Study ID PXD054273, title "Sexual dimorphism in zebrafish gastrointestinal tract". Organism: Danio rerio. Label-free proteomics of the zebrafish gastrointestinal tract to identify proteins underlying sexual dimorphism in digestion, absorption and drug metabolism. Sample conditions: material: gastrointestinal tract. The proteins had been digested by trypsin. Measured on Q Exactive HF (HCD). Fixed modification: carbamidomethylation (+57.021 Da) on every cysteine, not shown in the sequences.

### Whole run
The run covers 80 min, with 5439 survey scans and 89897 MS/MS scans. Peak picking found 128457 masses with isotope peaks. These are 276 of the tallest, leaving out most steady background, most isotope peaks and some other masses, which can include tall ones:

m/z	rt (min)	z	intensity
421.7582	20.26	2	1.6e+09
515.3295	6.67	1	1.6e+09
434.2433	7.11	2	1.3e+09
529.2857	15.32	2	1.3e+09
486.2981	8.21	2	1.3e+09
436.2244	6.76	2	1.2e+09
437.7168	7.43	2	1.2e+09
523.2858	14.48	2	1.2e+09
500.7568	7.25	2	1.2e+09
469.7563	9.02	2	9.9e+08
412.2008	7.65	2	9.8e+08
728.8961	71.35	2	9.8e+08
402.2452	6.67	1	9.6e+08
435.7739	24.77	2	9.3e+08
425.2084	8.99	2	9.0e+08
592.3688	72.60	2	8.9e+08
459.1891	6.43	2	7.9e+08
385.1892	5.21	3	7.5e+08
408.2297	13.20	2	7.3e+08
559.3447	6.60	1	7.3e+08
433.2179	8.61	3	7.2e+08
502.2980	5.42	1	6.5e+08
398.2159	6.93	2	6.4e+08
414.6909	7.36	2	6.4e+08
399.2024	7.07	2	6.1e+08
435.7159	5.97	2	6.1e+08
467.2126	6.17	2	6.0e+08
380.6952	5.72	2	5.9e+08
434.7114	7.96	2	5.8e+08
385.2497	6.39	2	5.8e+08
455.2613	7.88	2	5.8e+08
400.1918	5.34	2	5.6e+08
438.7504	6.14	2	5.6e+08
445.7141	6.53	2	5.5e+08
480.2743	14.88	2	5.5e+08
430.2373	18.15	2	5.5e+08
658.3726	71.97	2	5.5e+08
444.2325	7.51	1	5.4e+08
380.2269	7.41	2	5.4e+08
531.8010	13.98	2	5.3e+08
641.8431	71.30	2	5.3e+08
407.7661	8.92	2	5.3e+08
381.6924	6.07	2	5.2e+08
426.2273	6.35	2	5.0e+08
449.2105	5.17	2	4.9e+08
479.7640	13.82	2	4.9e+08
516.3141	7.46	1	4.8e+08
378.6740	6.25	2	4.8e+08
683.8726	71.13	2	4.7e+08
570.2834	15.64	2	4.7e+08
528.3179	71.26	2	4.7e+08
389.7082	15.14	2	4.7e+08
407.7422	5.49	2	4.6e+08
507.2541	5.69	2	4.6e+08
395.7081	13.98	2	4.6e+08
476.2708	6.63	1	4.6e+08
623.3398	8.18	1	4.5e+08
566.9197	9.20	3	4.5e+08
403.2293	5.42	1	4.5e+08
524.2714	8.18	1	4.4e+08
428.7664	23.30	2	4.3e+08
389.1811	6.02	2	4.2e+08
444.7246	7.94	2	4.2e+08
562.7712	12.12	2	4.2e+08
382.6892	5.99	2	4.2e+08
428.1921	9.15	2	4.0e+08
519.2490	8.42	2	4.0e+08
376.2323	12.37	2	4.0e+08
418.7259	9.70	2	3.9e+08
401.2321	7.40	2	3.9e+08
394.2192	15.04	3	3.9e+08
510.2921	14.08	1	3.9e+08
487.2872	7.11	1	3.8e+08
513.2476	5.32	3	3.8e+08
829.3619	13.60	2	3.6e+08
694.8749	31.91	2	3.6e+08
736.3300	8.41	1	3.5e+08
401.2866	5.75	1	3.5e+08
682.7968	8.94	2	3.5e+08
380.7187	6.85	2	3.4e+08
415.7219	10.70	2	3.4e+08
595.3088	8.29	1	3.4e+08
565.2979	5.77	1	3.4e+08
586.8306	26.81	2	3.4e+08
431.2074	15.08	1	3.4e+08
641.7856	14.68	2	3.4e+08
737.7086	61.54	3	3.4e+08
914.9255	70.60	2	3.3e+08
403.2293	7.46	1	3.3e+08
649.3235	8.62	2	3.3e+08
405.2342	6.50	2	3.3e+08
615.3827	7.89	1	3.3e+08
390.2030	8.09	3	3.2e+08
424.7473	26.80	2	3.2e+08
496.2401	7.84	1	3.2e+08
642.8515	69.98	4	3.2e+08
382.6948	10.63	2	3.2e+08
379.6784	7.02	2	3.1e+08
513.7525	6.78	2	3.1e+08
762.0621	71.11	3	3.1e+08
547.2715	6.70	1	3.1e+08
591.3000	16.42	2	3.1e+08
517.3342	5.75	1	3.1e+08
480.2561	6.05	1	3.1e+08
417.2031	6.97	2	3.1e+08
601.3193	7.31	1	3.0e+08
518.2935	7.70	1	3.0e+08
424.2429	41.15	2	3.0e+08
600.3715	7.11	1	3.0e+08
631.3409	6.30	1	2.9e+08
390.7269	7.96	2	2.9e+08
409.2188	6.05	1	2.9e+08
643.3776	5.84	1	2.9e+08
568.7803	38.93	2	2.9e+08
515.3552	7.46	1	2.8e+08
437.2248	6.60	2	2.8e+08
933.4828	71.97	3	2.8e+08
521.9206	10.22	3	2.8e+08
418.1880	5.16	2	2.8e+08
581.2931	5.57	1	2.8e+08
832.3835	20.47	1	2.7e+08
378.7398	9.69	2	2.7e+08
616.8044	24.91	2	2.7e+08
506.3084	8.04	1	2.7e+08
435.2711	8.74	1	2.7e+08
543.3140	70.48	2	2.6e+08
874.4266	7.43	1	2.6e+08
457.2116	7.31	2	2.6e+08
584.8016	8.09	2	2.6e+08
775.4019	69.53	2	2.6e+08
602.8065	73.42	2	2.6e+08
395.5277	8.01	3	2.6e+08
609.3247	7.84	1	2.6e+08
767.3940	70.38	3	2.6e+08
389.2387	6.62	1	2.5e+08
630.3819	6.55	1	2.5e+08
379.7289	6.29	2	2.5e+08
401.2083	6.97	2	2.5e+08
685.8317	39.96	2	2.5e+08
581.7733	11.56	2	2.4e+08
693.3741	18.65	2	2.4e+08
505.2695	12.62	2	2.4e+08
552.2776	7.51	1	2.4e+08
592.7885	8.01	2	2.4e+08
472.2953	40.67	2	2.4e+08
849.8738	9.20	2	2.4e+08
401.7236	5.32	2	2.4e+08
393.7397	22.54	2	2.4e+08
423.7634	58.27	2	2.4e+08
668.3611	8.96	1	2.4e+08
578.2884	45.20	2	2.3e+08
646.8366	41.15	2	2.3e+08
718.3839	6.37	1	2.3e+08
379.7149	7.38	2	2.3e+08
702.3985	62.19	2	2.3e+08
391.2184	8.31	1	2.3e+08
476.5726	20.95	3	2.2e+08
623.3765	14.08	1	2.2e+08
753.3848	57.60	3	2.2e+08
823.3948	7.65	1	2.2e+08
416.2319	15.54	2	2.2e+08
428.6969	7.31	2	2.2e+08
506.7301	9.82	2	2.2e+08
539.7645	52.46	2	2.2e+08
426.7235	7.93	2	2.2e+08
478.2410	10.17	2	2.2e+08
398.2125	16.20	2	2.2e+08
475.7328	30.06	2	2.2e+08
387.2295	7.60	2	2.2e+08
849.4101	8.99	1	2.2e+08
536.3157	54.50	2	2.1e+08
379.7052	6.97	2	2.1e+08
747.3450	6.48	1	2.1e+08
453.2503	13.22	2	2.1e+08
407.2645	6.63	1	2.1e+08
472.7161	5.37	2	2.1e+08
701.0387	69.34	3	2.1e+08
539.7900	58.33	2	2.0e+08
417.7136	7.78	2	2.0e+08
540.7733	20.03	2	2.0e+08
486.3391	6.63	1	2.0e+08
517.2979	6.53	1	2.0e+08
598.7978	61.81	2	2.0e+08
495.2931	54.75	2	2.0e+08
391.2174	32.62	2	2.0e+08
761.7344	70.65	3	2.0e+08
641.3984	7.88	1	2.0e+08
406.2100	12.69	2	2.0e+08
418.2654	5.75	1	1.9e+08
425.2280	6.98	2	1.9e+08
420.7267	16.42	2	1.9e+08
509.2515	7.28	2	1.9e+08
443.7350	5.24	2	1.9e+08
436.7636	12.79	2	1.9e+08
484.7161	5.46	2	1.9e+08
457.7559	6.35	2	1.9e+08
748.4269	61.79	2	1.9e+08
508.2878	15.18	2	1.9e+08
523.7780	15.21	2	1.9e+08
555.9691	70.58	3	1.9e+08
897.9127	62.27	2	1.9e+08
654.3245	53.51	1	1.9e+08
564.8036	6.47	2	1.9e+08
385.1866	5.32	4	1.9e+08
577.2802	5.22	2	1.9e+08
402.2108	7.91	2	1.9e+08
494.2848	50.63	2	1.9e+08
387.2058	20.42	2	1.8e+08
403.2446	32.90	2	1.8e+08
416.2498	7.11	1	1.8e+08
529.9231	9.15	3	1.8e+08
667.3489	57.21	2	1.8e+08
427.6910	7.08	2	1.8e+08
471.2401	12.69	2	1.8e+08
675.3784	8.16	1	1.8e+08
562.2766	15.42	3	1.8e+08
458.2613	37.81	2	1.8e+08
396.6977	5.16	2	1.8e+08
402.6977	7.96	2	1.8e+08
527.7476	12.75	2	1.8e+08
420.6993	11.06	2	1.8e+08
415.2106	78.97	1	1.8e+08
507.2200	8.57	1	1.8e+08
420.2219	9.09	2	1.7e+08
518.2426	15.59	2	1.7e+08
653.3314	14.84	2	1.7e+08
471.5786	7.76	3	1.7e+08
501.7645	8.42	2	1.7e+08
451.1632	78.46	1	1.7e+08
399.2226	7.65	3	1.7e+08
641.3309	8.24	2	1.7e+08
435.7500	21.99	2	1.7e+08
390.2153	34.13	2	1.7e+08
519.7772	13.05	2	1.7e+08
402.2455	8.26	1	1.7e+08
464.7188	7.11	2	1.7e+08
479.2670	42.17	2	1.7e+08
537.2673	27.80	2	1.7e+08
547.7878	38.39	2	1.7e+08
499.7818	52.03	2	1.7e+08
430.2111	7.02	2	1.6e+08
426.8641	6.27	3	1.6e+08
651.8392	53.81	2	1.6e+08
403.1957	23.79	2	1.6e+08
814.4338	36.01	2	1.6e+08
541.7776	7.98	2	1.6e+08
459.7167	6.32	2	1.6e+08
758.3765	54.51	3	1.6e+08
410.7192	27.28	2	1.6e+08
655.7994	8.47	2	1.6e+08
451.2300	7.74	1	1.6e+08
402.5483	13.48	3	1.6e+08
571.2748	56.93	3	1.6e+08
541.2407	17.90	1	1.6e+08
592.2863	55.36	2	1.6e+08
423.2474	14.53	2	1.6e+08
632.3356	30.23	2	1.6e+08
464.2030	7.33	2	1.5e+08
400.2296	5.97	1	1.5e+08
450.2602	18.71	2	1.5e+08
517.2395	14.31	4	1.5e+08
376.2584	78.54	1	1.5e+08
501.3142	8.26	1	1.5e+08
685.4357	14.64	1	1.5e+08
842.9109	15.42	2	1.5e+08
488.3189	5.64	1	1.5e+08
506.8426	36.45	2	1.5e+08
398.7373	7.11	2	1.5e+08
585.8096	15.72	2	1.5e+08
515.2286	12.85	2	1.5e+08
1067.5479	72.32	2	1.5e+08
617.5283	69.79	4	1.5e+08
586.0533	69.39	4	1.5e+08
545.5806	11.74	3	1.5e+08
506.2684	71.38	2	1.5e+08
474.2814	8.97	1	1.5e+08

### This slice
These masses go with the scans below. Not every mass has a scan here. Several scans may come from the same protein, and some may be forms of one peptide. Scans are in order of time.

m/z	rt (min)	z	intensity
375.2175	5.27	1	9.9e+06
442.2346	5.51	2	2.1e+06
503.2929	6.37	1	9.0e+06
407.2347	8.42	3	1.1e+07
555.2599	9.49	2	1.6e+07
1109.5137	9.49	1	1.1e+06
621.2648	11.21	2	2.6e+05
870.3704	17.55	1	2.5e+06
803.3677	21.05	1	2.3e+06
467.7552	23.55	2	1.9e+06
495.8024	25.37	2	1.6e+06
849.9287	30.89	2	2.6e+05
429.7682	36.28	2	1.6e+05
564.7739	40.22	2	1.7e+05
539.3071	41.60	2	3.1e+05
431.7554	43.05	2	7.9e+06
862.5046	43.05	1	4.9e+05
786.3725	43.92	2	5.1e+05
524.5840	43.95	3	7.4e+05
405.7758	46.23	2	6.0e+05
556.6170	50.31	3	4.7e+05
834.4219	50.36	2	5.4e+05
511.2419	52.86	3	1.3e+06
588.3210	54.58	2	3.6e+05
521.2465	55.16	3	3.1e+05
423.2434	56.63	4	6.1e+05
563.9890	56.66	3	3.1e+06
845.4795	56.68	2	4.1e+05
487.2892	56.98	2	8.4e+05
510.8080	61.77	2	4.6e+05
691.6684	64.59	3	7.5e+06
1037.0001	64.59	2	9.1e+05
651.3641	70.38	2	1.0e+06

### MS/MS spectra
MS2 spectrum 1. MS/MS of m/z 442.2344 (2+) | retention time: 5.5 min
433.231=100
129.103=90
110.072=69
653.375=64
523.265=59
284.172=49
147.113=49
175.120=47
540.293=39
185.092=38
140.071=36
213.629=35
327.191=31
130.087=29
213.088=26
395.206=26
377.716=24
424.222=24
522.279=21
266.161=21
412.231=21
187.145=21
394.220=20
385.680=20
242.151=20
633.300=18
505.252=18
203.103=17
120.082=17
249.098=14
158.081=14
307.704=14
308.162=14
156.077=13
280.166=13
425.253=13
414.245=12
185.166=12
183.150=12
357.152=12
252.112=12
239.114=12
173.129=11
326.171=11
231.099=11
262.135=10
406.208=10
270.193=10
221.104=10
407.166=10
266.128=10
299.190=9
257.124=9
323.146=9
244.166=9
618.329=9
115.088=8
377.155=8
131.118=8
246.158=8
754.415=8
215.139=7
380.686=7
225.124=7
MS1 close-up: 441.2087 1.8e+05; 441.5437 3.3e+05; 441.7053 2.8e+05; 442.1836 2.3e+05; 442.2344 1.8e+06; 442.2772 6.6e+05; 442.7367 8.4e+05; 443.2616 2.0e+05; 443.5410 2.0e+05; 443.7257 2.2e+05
Candidate peptides:
* ETLQQHK - very strong
From: Endoplasmin (hsp90b1, Q7T3L3)
Fragment matches: y1 at 147.113, y2 at 284.172, y3 at 412.231, y4 at 540.293, y5 at 653.375, y5++ at 327.191, y6++ at 377.716, b2 at 231.099, y1-H2O at 129.103, y1-NH3 at 130.087, y2-H2O at 266.161, y3-H2O at 394.220, y3-NH3 at 395.206, y4-H2O at 522.279, y4-NH3 at 523.265, y4-NH3++ at 262.135, b2-H2O at 213.088, b3-H2O at 326.171, a2 at 203.103, precursor-H2O++ at 433.231, internal-TL-CO at 187.145, internal-TL at 215.139, internal-LQ at 242.151, internal-QQ at 257.124, internal-QH at 266.128, imm. H at 110.072

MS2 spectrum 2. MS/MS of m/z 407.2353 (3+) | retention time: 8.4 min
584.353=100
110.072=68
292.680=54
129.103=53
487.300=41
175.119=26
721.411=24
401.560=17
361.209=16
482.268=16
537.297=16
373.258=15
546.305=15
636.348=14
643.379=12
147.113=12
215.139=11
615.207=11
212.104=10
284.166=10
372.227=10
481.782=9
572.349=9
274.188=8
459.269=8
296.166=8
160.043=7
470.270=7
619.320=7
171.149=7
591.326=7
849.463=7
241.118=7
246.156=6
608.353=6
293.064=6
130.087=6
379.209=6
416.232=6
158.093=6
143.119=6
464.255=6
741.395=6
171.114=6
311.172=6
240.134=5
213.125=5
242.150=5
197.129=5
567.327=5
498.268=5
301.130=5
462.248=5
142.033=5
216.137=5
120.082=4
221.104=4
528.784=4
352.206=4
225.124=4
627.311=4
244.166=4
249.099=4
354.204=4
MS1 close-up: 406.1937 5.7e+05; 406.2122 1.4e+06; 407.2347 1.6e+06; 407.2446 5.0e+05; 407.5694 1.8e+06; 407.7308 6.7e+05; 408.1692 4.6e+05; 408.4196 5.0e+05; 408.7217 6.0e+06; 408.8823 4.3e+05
Candidate peptides:
* KELQHPNVVR - very strong
From: Cyclin-dependent kinase 1 (cdk1, Q7T3L7)
Fragment matches: y1 at 175.119, y2 at 274.188, y3 at 373.258, y4 at 487.300, y5 at 584.353, y5++ at 292.680, y6 at 721.411, y6++ at 361.209, y7 at 849.463, y8++ at 481.782, y9++ at 546.305, b5 at 636.348, y1-NH3 at 158.093, y4-NH3 at 470.270, y5-NH3 at 567.327, y5-NH3++ at 284.166, y9-H2O++ at 537.297, b2-H2O at 240.134, b2-NH3 at 241.118, b3-NH3 at 354.204, b5-NH3 at 619.320, a5 at 608.353, precursor-NH3+++ at 401.560, internal-PN at 212.104, internal-LQ at 242.150, internal-PNV at 311.172, internal-LQH at 379.209, imm. H at 110.072

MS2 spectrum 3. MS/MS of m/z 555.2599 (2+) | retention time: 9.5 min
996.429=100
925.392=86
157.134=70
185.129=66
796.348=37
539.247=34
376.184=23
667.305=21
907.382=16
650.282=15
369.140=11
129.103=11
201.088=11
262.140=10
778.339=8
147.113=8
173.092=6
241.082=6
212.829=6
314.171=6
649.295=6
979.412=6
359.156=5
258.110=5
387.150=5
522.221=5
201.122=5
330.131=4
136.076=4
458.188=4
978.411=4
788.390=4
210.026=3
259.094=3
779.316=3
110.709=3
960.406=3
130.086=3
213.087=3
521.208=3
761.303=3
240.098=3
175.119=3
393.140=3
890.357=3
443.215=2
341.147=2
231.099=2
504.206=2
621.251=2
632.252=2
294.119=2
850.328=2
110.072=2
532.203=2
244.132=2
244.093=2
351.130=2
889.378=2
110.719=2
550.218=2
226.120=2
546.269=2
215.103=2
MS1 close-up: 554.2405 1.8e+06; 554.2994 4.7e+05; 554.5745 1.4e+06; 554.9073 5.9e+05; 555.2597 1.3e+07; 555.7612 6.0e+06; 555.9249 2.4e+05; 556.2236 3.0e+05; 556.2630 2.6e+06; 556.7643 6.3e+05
Candidate peptides:
* IAEEQYNDK - very strong
From: Endoplasmin (hsp90b1, Q7T3L3)
Fragment matches: y1 at 147.113, y2 at 262.140, y3 at 376.184, y4 at 539.247, y5 at 667.305, y6 at 796.348, y7 at 925.392, y8 at 996.429, b2 at 185.129, b3 at 314.171, b4 at 443.215, y1-H2O at 129.103, y1-NH3 at 130.086, y2-H2O at 244.132, y3-NH3 at 359.156, y4-NH3 at 522.221, y5-H2O at 649.295, y5-NH3 at 650.282, y6-H2O at 778.339, y6-NH3 at 779.316, y7-H2O at 907.382, y8-H2O at 978.411, a2 at 157.134, internal-AE-CO at 173.092, internal-AE at 201.088, internal-EE-CO at 231.099, internal-EQ-H2O at 240.098, internal-EE-H2O at 241.082, internal-EQ at 258.110, internal-EE at 259.094, internal-AEE at 330.131, internal-EEQ-H2O at 369.140, internal-EEQ at 387.150, internal-YND at 393.140, internal-AEEQ at 458.188, internal-EEQY at 550.218, imm. Y at 136.076

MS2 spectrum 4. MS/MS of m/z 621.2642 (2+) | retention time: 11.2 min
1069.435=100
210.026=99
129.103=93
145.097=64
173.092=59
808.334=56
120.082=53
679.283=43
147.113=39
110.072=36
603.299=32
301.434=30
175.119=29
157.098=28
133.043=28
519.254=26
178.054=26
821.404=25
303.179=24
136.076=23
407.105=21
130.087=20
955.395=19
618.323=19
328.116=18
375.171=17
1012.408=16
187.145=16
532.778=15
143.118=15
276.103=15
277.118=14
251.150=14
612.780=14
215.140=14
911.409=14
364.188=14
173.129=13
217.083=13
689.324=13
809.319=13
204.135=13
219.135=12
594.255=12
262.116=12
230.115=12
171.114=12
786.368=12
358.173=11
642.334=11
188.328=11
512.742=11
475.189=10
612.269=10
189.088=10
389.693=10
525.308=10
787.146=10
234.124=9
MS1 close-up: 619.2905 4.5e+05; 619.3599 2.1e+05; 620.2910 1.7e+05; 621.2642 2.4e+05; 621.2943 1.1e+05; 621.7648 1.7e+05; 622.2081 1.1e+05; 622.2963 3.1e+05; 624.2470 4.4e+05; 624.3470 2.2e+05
Candidate peptides:
* TAGGFECSEQR - very strong
From: Autotaxin (enpp2l, A0AC58HZM6)
Fragment matches: y1 at 175.119, y2 at 303.179, y4 at 519.254, y5 at 679.283, y6 at 808.334, y7 at 955.395, y8 at 1012.408, y9 at 1069.435, b2 at 173.092, b3 at 230.115, a2 at 145.097, imm. F at 120.082, imm. C(cam) at 133.043

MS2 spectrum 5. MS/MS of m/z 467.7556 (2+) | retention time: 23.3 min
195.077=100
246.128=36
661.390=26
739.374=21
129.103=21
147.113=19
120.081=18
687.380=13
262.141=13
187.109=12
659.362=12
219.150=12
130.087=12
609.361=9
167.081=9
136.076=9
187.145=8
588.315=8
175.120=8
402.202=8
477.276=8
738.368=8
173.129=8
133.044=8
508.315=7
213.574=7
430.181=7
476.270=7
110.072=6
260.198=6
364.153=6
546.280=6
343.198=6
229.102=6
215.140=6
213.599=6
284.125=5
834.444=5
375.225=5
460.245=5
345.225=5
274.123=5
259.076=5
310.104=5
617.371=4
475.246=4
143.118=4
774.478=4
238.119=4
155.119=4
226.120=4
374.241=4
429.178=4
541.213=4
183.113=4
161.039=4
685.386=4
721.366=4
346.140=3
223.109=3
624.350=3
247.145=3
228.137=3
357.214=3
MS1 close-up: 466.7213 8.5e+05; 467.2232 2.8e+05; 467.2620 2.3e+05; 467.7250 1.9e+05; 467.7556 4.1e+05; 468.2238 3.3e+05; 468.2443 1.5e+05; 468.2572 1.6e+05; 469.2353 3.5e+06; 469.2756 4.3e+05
Candidate peptides:
* CLSSINIK - very strong
From: Caveolin (cav2, Q6IQM8)
Fragment matches: y1 at 147.113, y2 at 260.198, y3 at 374.241, y6 at 661.390, y7 at 774.478, b2 at 274.123, y1-H2O at 129.103, y1-NH3 at 130.087, y3-NH3 at 357.214, b4-H2O at 430.181, a1 at 133.044, a2 at 246.128, internal-SSIN at 402.202

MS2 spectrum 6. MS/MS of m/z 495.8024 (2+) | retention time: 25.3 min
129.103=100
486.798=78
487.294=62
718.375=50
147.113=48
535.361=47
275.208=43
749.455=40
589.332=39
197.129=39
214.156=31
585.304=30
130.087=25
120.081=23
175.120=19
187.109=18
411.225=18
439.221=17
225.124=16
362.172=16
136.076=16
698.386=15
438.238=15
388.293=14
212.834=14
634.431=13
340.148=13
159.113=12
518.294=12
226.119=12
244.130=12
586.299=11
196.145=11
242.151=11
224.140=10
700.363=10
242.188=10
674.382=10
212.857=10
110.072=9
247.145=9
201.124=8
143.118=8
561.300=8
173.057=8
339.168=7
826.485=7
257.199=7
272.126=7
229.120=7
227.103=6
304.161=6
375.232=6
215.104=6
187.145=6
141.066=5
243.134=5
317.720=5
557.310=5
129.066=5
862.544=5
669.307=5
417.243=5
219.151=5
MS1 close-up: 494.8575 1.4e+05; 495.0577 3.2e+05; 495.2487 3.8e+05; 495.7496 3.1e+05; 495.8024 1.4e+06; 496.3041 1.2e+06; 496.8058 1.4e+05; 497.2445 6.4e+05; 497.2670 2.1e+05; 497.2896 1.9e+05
Candidate peptides:
* QLDVFIKK - very strong
From: Betaine--homocysteine S-methyltransferase 1 (bhmt, Q32LQ4)
Fragment matches: y1 at 147.113, y2 at 275.208, y3 at 388.293, y4 at 535.361, y5 at 634.431, y5++ at 317.720, y6 at 749.455, y6++ at 375.232, y7 at 862.544, b2 at 242.151, y1-H2O at 129.103, y1-NH3 at 130.087, y2-H2O at 257.199, b2-H2O at 224.140, b2-NH3 at 225.124, b3-H2O at 339.168, b3-NH3 at 340.148, b4-H2O at 438.238, b4-NH3 at 439.221, b5-H2O at 585.304, b6-H2O at 698.386, b7-H2O at 826.485, a2 at 214.156, precursor-H2O++ at 486.798, precursor-NH3++ at 487.294, internal-DV-CO at 187.109, internal-LD-CO at 201.124, internal-DV at 215.104, internal-VF-CO at 219.151, internal-LD at 229.120, internal-IK at 242.188, internal-VF at 247.145, internal-DVF at 362.172, imm. F at 120.081

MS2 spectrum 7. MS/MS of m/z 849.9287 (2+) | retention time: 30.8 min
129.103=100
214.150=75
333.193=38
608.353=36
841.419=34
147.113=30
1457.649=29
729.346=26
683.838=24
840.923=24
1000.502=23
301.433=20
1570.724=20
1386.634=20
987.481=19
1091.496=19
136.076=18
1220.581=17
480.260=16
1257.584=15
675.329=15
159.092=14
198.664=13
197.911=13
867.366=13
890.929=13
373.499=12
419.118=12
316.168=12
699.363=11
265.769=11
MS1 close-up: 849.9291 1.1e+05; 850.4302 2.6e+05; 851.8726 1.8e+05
Candidate peptides:
* KIAEEQYNDKFWK - very strong
From: Endoplasmin (hsp90b1, Q7T3L3)
Fragment matches: y1 at 147.113, y2 at 333.193, y3 at 480.260, y4 at 608.353, y7 at 1000.502, y9 at 1257.584, y10 at 1386.634, y11 at 1457.649, y11++ at 729.346, y12 at 1570.724, b6 at 699.363, b9 at 1091.496, b11++ at 683.838, y1-H2O at 129.103, y2-NH3 at 316.168, b11-NH3++ at 675.329, precursor-H2O++ at 840.923, precursor-NH3++ at 841.419, imm. Y at 136.076, imm. W at 159.092

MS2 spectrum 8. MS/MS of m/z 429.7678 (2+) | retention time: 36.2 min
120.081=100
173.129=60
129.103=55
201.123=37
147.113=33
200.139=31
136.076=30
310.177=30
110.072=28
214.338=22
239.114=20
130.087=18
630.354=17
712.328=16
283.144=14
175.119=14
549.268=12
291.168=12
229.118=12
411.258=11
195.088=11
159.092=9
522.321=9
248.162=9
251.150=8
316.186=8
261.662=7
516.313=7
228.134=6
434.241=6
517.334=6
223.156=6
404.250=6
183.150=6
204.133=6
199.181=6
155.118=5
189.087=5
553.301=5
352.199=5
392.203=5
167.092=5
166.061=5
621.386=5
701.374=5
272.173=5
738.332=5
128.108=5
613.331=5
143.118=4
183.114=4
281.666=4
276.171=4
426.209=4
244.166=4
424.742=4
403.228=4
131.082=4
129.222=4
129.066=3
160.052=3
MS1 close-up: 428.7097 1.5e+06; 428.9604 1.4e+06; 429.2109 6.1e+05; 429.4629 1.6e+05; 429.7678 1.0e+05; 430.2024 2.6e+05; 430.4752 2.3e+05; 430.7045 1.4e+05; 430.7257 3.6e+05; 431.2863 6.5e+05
Candidate peptides:
* LDIIISGK - strong
From: Nonsense-mediated mRNA decay factor SMG5 (smg5, F1R7R1)
Fragment matches: y1 at 147.113, y2 at 204.133, y3 at 291.168, y4 at 404.250, y5 at 517.334, b2 at 229.118, y1-H2O at 129.103, y1-NH3 at 130.087, a2 at 201.123

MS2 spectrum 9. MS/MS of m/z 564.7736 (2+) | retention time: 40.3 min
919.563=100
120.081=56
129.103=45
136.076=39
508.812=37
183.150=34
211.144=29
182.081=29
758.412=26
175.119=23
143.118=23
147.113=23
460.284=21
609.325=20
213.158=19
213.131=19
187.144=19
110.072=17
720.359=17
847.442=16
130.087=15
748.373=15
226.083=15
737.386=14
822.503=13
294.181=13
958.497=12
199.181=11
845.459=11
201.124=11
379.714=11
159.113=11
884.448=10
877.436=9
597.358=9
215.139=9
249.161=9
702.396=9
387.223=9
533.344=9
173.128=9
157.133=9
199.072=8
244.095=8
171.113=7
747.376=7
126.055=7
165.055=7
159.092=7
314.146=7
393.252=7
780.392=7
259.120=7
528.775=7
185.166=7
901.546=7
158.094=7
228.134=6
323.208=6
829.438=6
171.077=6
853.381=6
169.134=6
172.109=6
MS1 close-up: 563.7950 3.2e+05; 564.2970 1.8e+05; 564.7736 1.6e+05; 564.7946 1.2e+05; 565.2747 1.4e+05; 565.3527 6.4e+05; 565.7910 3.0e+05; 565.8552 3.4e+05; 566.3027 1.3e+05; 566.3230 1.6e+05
Candidate peptides:
* ENFQTDVFK selected as M+1 - very strong
From: Unconventional myosin-Vc isoform X1 (myo5c, A0AC58IX23)
Fragment matches: y1 at 147.113, y2 at 294.181, y3 at 393.252, y5 at 609.325, y6 at 737.386, y7 at 884.448, b2 at 244.095, y1-H2O at 129.103, y1-NH3 at 130.087, y6-NH3 at 720.359, b2-H2O at 226.083, imm. F at 120.081

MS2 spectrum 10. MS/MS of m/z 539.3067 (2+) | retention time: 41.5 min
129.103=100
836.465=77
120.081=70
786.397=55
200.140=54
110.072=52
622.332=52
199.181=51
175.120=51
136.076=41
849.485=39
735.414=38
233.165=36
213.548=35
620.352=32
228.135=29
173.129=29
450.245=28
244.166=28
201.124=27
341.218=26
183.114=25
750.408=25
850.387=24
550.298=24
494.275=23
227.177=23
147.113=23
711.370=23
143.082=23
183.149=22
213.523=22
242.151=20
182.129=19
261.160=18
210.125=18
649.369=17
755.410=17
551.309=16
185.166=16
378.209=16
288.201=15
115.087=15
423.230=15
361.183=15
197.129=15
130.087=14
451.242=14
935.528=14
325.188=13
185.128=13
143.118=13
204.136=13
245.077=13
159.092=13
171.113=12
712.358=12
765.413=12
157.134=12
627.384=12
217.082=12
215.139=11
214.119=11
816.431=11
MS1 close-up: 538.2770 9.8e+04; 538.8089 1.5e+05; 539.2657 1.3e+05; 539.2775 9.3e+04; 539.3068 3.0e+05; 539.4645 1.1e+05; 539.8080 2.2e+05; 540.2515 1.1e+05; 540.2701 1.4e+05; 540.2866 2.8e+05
Candidate peptides:
* AAVTIQAFTR - very strong
From: Unconventional myosin-Vc isoform X1 (myo5c, A0AC58IX23)
Fragment matches: y1 at 175.120, y4 at 494.275, y5 at 622.332, y6 at 735.414, y7 at 836.465, y8 at 935.528, b2 at 143.082, b3 at 242.151, b4-H2O at 325.188, a2 at 115.087, imm. F at 120.081

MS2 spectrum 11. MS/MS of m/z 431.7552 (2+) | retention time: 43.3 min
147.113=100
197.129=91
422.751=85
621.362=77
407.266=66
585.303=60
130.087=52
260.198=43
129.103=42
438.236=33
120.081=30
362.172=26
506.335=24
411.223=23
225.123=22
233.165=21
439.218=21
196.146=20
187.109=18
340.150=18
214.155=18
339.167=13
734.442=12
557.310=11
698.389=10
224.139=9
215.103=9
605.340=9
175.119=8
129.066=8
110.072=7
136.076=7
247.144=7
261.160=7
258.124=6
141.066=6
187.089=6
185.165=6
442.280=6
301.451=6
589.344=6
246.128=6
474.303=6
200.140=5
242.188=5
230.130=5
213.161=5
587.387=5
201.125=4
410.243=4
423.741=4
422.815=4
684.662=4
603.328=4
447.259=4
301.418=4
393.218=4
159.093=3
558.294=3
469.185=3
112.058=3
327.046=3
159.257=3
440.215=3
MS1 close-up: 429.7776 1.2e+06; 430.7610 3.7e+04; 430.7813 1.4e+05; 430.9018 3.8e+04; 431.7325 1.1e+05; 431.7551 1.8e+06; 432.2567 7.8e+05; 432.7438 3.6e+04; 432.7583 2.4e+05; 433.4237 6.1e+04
Relative to scan 6, the neutral mass is about 128.09 Da lighter. Recurring here: scan 6's y1. Moved by the same mass: that scan's y3 to 260.198 (y2 here), y4 to 407.266 (y3 here), y5 to 506.335 (y4 here), y6 to 621.362 (y5 here), y7 to 734.442 (y6 here).
Candidate peptides:
* QLDVFIK - very strong
From: Betaine--homocysteine S-methyltransferase 1 (bhmt, Q32LQ4)
Fragment matches: y1 at 147.113, y2 at 260.198, y3 at 407.266, y4 at 506.335, y5 at 621.362, y6 at 734.442, y1-H2O at 129.103, y1-NH3 at 130.087, y2-H2O at 242.188, b2-H2O at 224.139, b2-NH3 at 225.123, b3-H2O at 339.167, b3-NH3 at 340.150, b4-H2O at 438.236, b4-NH3 at 439.218, b5-H2O at 585.303, b6-H2O at 698.389, a2 at 214.155, precursor-H2O++ at 422.751, internal-DV-CO at 187.109, internal-DV at 215.103, internal-FI-CO at 233.165, internal-VF at 247.144, internal-FI at 261.160, internal-DVF at 362.172, imm. F at 120.081

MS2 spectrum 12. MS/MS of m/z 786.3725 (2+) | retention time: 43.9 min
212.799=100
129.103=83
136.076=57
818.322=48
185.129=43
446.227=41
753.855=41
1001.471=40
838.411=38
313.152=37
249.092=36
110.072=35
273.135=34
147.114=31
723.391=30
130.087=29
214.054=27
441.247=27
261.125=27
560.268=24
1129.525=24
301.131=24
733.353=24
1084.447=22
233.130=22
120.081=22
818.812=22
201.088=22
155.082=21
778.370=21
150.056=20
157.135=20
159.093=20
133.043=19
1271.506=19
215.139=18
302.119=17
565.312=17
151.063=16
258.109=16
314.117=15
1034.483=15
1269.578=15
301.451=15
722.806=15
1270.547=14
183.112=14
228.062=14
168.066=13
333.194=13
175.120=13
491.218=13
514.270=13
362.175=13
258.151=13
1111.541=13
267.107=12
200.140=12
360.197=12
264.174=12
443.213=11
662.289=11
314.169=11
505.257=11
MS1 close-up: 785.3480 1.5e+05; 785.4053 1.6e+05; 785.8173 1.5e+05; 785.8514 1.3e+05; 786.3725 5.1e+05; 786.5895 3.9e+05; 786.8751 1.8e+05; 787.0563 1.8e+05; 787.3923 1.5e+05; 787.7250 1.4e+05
Relative to scan 3, the neutral mass is about 462.23 Da heavier. Shared peaks include that scan's b2, b3, b4 and y1. Shifted by that mass: scan 3's y3 to 838.411 (y6 here), y4 to 1001.471 (y7 here), y5 to 1129.525 (y8 here).
Candidate peptides:
* IAEEQYN(+0.98)DKFWK - strong
From: Endoplasmin (hsp90b1, Q7T3L3)
Fragment matches: y1 at 147.114, y2 at 333.194, y5 at 723.391, y6 at 838.411, y7 at 1001.471, y8 at 1129.525, b2 at 185.129, b3 at 314.169, b4 at 443.213, y1-H2O at 129.103, y1-NH3 at 130.087, y8-H2O at 1111.541, a2 at 157.135, imm. F at 120.081, imm. Y at 136.076, imm. W at 159.093

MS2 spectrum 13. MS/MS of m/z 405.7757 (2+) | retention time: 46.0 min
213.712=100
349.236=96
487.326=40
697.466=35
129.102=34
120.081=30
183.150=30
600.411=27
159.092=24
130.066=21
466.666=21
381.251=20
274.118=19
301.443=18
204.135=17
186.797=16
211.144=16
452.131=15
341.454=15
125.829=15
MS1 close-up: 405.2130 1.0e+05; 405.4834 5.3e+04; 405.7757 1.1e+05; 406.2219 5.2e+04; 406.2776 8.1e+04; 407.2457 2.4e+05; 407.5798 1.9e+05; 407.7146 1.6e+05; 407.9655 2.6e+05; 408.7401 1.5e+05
Candidate peptides:
* IPIGLLGK - strong
From: Cytochrome P450 7B1 (cyp7b1, A0ACD6B5U4)
Fragment matches: y2 at 204.135, y5 at 487.326, y6 at 600.411, y7 at 697.466, y7++ at 349.236, b2 at 211.144, b4 at 381.251, y1-H2O at 129.102, a2 at 183.150

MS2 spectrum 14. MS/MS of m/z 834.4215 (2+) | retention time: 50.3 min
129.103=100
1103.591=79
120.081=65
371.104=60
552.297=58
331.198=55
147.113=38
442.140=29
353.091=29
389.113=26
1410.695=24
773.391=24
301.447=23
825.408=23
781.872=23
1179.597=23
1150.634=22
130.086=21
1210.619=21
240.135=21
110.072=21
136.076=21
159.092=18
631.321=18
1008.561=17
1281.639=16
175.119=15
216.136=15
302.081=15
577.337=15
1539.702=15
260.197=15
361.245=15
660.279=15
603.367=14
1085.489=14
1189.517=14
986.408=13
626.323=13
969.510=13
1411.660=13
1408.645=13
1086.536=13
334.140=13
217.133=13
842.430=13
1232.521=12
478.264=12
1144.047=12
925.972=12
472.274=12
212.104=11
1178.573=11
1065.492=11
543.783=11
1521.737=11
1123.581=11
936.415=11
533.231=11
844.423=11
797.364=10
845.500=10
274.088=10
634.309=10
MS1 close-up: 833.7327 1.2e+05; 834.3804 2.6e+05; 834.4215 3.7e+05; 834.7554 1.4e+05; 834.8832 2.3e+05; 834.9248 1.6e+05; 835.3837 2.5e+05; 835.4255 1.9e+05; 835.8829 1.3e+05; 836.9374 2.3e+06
Candidate peptides:
* KEEASDYLELETIK - very strong
From: Endoplasmin (hsp90b1, Q7T3L3)
Fragment matches: y1 at 147.113, y2 at 260.197, y3 at 361.245, y5 at 603.367, y7 at 845.500, y8 at 1008.561, y9 at 1123.581, y10 at 1210.619, y11 at 1281.639, y12 at 1410.695, b6 at 660.279, b8 at 936.415, b9 at 1065.492, b9++ at 533.231, b10 at 1178.573, b12 at 1408.645, b13 at 1521.737, y1-H2O at 129.103, y1-NH3 at 130.086, y4-H2O at 472.274, b2-H2O at 240.135, precursor-H2O++ at 825.408, imm. Y at 136.076

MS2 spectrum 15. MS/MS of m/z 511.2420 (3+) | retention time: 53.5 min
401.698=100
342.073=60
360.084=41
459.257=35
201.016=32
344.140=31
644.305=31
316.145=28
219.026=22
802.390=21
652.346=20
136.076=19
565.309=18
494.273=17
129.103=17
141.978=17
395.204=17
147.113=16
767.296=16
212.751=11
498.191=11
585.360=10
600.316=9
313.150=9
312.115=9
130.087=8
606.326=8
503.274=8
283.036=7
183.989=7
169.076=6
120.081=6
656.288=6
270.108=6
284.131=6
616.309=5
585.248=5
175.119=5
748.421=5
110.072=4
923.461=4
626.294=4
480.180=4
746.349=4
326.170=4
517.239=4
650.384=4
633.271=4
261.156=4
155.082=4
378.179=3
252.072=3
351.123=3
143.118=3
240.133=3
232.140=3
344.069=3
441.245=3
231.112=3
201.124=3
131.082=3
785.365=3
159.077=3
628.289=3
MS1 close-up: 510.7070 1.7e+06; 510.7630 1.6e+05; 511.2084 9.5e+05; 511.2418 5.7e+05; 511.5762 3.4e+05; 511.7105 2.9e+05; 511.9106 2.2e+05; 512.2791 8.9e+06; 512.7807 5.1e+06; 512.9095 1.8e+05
Candidate peptides: none found

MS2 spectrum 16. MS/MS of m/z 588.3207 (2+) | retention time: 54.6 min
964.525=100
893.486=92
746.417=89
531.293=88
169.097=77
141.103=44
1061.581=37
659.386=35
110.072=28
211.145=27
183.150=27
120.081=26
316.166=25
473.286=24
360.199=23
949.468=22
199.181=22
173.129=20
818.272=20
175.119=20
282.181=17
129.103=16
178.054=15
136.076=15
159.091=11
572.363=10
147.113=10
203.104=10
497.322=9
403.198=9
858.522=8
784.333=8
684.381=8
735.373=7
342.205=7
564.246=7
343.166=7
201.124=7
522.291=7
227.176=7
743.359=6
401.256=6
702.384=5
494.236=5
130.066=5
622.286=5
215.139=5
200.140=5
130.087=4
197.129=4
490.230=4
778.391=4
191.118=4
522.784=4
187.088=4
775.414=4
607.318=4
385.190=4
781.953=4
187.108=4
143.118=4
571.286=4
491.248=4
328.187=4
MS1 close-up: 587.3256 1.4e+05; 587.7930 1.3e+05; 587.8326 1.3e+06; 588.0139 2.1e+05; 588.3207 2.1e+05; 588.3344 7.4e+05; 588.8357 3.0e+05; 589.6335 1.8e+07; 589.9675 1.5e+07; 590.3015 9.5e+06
Candidate peptides:
* LLDVLMQESK - strong
From: Cyclin-dependent kinase 1 (cdk1, Q7T3L7)
Fragment matches: y1 at 147.113, y4 at 491.248, y5 at 622.286, y6 at 735.373, y8 at 949.468, b2 at 227.176, b3 at 342.205, y1-H2O at 129.103, y1-NH3 at 130.087, a2 at 199.181
Probable co-eluting peptide: IPAFSSVIGQR (2+, m/z 587.83): y1 at 175.119, b2 at 211.145, b3 at 282.181, y3 at 360.199, y4 at 473.286, y6 at 659.386, b7 at 702.384, y7 at 746.417, y8 at 893.486, y9 at 964.525, y10 at 1061.581

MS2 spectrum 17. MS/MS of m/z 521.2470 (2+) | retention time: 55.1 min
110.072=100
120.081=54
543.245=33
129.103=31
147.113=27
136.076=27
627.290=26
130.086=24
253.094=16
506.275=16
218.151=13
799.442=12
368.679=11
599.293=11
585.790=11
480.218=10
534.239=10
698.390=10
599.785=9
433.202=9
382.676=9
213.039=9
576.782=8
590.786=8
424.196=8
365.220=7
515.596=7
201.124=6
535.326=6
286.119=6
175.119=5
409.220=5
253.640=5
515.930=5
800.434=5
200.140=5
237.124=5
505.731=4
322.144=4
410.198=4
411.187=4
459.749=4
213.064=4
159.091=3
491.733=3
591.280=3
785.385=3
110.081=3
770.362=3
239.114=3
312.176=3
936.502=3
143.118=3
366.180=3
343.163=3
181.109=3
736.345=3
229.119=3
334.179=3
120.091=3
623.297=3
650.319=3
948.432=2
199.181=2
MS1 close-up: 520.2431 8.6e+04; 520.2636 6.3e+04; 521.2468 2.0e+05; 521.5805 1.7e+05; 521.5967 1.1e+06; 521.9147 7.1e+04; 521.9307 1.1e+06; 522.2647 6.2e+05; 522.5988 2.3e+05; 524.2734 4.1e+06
Candidate peptides: unknown
Some peaks fit a peptide that may have been co-isolated: HDLNFHTYGLFAK (3+, m/z 521.60): y1 at 147.113, y2 at 218.151, b2 at 253.094, y3 at 365.220, b3 at 366.180, b4 at 480.218, y5 at 535.326, b5 at 627.290, y6 at 698.390

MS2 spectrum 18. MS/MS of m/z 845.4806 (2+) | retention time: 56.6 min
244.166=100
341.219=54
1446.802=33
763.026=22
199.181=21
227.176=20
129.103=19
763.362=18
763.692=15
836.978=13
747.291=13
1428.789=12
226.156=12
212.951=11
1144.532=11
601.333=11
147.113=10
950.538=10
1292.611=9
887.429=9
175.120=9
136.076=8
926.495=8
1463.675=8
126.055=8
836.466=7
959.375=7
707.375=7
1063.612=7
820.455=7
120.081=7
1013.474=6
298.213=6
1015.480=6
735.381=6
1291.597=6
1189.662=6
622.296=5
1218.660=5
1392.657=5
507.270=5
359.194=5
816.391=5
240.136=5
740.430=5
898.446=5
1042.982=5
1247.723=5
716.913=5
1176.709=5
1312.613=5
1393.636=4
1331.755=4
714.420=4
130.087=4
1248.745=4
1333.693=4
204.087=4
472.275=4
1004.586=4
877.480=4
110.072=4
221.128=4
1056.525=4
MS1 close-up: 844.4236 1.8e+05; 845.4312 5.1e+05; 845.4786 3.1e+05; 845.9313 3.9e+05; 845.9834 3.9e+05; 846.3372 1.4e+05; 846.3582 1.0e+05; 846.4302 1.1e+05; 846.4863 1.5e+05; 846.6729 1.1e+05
Candidate peptides:
* EKGQALLHDLILDPK - very strong
From: Protein leg1a (leg1a, A5PF61)
Fragment matches: y1 at 147.113, y2 at 244.166, y3 at 359.194, y4 at 472.275, y8 at 950.538, y9 at 1063.612, y10 at 1176.709, y11 at 1247.723, y13++ at 716.913, b7 at 740.430, b8 at 877.480, b11 at 1218.660, b12 at 1331.755, b13 at 1446.802, y1-H2O at 129.103, y1-NH3 at 130.087, y2-H2O at 226.156, b2-H2O at 240.136, b11-NH3++ at 601.333, b13-H2O at 1428.789, precursor-H2O++ at 836.466, precursor-NH3++ at 836.978, internal-ALL at 298.213, imm. H at 110.072

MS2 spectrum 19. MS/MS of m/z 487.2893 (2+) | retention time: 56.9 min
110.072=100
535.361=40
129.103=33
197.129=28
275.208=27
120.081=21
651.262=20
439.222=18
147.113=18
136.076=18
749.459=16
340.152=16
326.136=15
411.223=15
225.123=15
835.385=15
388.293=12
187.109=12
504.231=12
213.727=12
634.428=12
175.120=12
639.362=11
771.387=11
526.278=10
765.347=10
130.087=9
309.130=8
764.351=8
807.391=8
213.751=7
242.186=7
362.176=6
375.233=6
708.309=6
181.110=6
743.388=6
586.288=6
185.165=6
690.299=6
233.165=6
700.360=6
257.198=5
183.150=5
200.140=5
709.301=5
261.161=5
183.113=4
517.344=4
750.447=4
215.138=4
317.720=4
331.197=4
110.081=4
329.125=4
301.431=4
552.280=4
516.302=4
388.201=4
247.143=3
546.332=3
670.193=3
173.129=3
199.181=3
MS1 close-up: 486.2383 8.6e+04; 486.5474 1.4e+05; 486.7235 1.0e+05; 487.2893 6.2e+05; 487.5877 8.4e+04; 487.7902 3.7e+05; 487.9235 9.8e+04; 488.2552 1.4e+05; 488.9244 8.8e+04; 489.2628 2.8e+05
Against scan 6, this peptide measures about 17.03 Da lighter. The peaks in common include scan 6's y1, y2, y3, y4, y5, y5++, y6 and y6++. Moved by the same mass: scan 6's b2 to 225.123.
Candidate peptides:
* (-17.03)-QLDVFIKK - very strong
From: Betaine--homocysteine S-methyltransferase 1 (bhmt, Q32LQ4)
Fragment matches: y1 at 147.113, y2 at 275.208, y3 at 388.293, y4 at 535.361, y5 at 634.428, y5++ at 317.720, y6 at 749.459, y6++ at 375.233, b2 at 225.123, b3 at 340.152, b4 at 439.222, b5 at 586.288, y1-H2O at 129.103, y1-NH3 at 130.087, y2-H2O at 257.198, a2 at 197.129, a4 at 411.223, imm. F at 120.081

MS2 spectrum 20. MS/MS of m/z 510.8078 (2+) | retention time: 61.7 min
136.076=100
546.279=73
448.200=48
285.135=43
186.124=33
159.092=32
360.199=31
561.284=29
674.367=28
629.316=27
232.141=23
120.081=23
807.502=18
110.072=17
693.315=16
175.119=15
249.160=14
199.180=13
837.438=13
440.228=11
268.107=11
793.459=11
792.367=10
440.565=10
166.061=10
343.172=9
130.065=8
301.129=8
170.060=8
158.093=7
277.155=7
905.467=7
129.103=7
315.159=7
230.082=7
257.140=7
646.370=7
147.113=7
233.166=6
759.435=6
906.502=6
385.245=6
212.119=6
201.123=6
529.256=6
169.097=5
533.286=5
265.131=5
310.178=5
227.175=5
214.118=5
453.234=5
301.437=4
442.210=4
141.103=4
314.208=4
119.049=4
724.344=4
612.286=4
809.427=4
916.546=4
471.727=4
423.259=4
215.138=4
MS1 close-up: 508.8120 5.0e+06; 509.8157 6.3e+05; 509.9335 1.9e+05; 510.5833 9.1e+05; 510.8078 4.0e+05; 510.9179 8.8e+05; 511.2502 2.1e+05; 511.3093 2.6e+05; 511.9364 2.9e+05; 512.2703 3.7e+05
Candidate peptides:
* NVSLLALYK - very weak
* GRRYLSIR - very weak
From: Small ribosomal subunit protein uS12 (rps23, A8KB78), if the peptide is right
Fragment matches (top candidate): y1 at 147.113, y2 at 310.178, y3 at 423.259, y7 at 807.502, b2 at 214.118, y1-H2O at 129.103, a2 at 186.124, imm. Y at 136.076

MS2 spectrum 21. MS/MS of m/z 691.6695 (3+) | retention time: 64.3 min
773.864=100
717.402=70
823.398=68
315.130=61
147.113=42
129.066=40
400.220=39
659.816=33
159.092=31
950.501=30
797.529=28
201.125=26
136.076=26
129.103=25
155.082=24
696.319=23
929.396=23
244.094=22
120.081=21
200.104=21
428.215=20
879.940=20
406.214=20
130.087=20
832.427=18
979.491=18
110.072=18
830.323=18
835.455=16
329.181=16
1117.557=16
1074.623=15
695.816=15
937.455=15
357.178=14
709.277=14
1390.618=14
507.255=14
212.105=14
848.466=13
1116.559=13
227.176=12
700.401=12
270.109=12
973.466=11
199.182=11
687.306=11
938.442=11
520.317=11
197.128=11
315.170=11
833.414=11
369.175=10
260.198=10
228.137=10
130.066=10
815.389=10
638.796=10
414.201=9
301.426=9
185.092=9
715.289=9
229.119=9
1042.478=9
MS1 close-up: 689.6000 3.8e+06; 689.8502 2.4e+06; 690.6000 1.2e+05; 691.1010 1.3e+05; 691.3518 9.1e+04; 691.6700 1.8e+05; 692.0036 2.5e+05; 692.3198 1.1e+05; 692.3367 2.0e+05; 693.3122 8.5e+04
Candidate peptides:
* AGADIVGVNCHFDPLTCVK - very strong
From: Betaine--homocysteine S-methyltransferase 1 (bhmt, Q32LQ4)
Fragment matches: y1 at 147.113, y3 at 406.214, y4 at 507.255, y6 at 717.402, y7 at 832.427, y8 at 979.491, y9 at 1116.559, y10++ at 638.796, y11 at 1390.618, y11++ at 695.816, y13++ at 773.864, y14++ at 823.398, y15++ at 879.940, y16++ at 937.455, b2 at 129.066, b3 at 200.104, b4 at 315.130, b5 at 428.215, y1-H2O at 129.103, y1-NH3 at 130.087, y7-NH3 at 815.389, y11-NH3++ at 687.306, a5 at 400.220, internal-DI-CO at 201.125, internal-DI at 229.119, internal-GAD at 244.094, internal-GADI at 357.178, imm. H at 110.072, imm. F at 120.081, y11++ 13C at 696.319, y9 13C at 1117.557

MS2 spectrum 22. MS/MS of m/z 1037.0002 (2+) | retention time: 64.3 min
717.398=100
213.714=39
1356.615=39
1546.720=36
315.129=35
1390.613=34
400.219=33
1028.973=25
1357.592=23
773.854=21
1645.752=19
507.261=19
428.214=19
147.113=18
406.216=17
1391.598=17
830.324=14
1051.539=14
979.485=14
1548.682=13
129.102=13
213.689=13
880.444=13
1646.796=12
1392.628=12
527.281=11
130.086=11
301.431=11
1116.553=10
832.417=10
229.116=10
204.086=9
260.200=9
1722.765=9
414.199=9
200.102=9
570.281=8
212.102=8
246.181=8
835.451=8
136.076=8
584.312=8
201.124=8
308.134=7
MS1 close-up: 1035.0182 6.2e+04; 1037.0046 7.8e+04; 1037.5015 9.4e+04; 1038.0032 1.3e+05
The same neutral mass as scan 21, at another charge and at about the same time. The peaks in common include that scan's y3, y4, y6, y7, y8, y9, y11 and y13++.
Candidate peptides:
* AGADIVGVNCHFDPLTCVK - very strong
From: Betaine--homocysteine S-methyltransferase 1 (bhmt, Q32LQ4)
Fragment matches: y1 at 147.113, y2 at 246.181, y3 at 406.216, y4 at 507.261, y6 at 717.398, y7 at 832.417, y8 at 979.485, y9 at 1116.553, y11 at 1390.613, y13 at 1546.720, y13++ at 773.854, y14 at 1645.752, b3 at 200.102, b4 at 315.129, b5 at 428.214, b6 at 527.281, b7 at 584.312, b13 at 1356.615, y1-H2O at 129.102, y1-NH3 at 130.086, a5 at 400.219, internal-DI-CO at 201.124, internal-DI at 229.116

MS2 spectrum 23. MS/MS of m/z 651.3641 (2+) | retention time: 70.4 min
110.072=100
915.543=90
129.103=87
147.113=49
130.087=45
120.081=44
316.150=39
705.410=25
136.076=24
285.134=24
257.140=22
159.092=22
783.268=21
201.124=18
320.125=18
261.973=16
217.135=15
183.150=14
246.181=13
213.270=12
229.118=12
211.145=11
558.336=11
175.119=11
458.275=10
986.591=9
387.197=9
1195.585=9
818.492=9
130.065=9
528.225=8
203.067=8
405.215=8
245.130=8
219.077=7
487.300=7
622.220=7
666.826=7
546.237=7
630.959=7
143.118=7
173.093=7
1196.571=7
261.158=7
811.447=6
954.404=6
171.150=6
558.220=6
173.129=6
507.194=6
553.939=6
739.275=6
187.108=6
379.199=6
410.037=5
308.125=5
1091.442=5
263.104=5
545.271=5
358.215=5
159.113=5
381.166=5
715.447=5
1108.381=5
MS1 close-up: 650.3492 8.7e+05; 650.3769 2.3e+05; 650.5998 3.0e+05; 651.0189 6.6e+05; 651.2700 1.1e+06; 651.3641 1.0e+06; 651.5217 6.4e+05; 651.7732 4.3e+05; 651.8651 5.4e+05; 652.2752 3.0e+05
Candidate peptides:
* SDLAPLFAGAIAR - very strong
From: Mitochondrial glutathione transporter SLC25A40 (slc25a40, Q6DHC3)
Fragment matches: y1 at 175.119, y5 at 487.300, y6 at 558.336, y7 at 705.410, y8 at 818.492, y9 at 915.543, y9++ at 458.275, b2 at 203.067, b3 at 316.150, internal-PLF at 358.215, imm. F at 120.081

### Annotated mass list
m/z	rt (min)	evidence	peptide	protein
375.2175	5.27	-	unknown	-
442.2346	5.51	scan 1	ETLQQHK	hsp90b1
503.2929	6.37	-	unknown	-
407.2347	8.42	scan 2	KELQHPNVVR	cdk1
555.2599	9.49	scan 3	IAEEQYNDK	hsp90b1
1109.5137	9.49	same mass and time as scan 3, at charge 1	IAEEQYNDK	hsp90b1
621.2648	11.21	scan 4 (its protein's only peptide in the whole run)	TAGGFECSEQR	enpp2l (rests on one peptide)
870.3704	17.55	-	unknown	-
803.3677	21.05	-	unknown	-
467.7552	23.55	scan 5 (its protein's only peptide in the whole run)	CLSSINIK	cav2 (rests on one peptide)
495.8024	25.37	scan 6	QLDVFIKK	bhmt
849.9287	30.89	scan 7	KIAEEQYNDKFWK	hsp90b1
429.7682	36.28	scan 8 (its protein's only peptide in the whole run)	LDIIISGK	smg5 (rests on one peptide)
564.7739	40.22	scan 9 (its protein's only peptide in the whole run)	ENFQTDVFK selected as M+1	myo5c (rests on one peptide)
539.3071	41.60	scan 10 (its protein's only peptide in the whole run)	AAVTIQAFTR	myo5c (rests on one peptide)
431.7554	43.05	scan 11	QLDVFIK	bhmt
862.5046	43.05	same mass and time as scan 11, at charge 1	QLDVFIK	bhmt
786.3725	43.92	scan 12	IAEEQYN(+0.98)DKFWK	hsp90b1
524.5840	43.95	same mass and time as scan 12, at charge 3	IAEEQYN(+0.98)DKFWK	hsp90b1
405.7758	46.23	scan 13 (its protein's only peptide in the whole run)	IPIGLLGK	cyp7b1 (rests on one peptide)
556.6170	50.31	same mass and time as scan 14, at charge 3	KEEASDYLELETIK	hsp90b1
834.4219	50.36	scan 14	KEEASDYLELETIK	hsp90b1
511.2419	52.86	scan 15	unknown	-
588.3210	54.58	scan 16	LLDVLMQESK	cdk1
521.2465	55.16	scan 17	unknown	-
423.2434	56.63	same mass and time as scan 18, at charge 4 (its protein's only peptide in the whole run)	EKGQALLHDLILDPK	leg1a (rests on one peptide)
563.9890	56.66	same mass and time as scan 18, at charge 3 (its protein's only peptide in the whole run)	EKGQALLHDLILDPK	leg1a (rests on one peptide)
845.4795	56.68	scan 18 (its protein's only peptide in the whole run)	EKGQALLHDLILDPK	leg1a (rests on one peptide)
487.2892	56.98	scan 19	(-17.03)-QLDVFIKK	bhmt
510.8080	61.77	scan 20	NVSLLALYK (only a guess)	rps23, if the peptide is right
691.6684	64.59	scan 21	AGADIVGVNCHFDPLTCVK	bhmt
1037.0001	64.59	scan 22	AGADIVGVNCHFDPLTCVK	bhmt
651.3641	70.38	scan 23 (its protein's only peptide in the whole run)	SDLAPLFAGAIAR	slc25a40 (rests on one peptide)

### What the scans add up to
- Scans 1, 3, 7, 12 and 14: 5 peptides of Endoplasmin (hsp90b1, Q7T3L3). These scans cover residues 252-265, 449-455 and 474-486 of its 793 residues.
- Scans 2 and 16: 2 peptides of Cyclin-dependent kinase 1 (cdk1, Q7T3L7). These scans cover residues 56-75 of its 302 residues.
- Scans 6, 11, 19, 21 and 22: 3 peptides of Betaine--homocysteine S-methyltransferase 1 (bhmt, Q32LQ4). These scans cover residues 139-146 and 203-221 of its 400 residues.
- Scans 9 and 10: 2 peptides of Unconventional myosin-Vc isoform X1 (myo5c, A0AC58IX23). These scans cover residues 318-326 and 831-840 of its 1746 residues.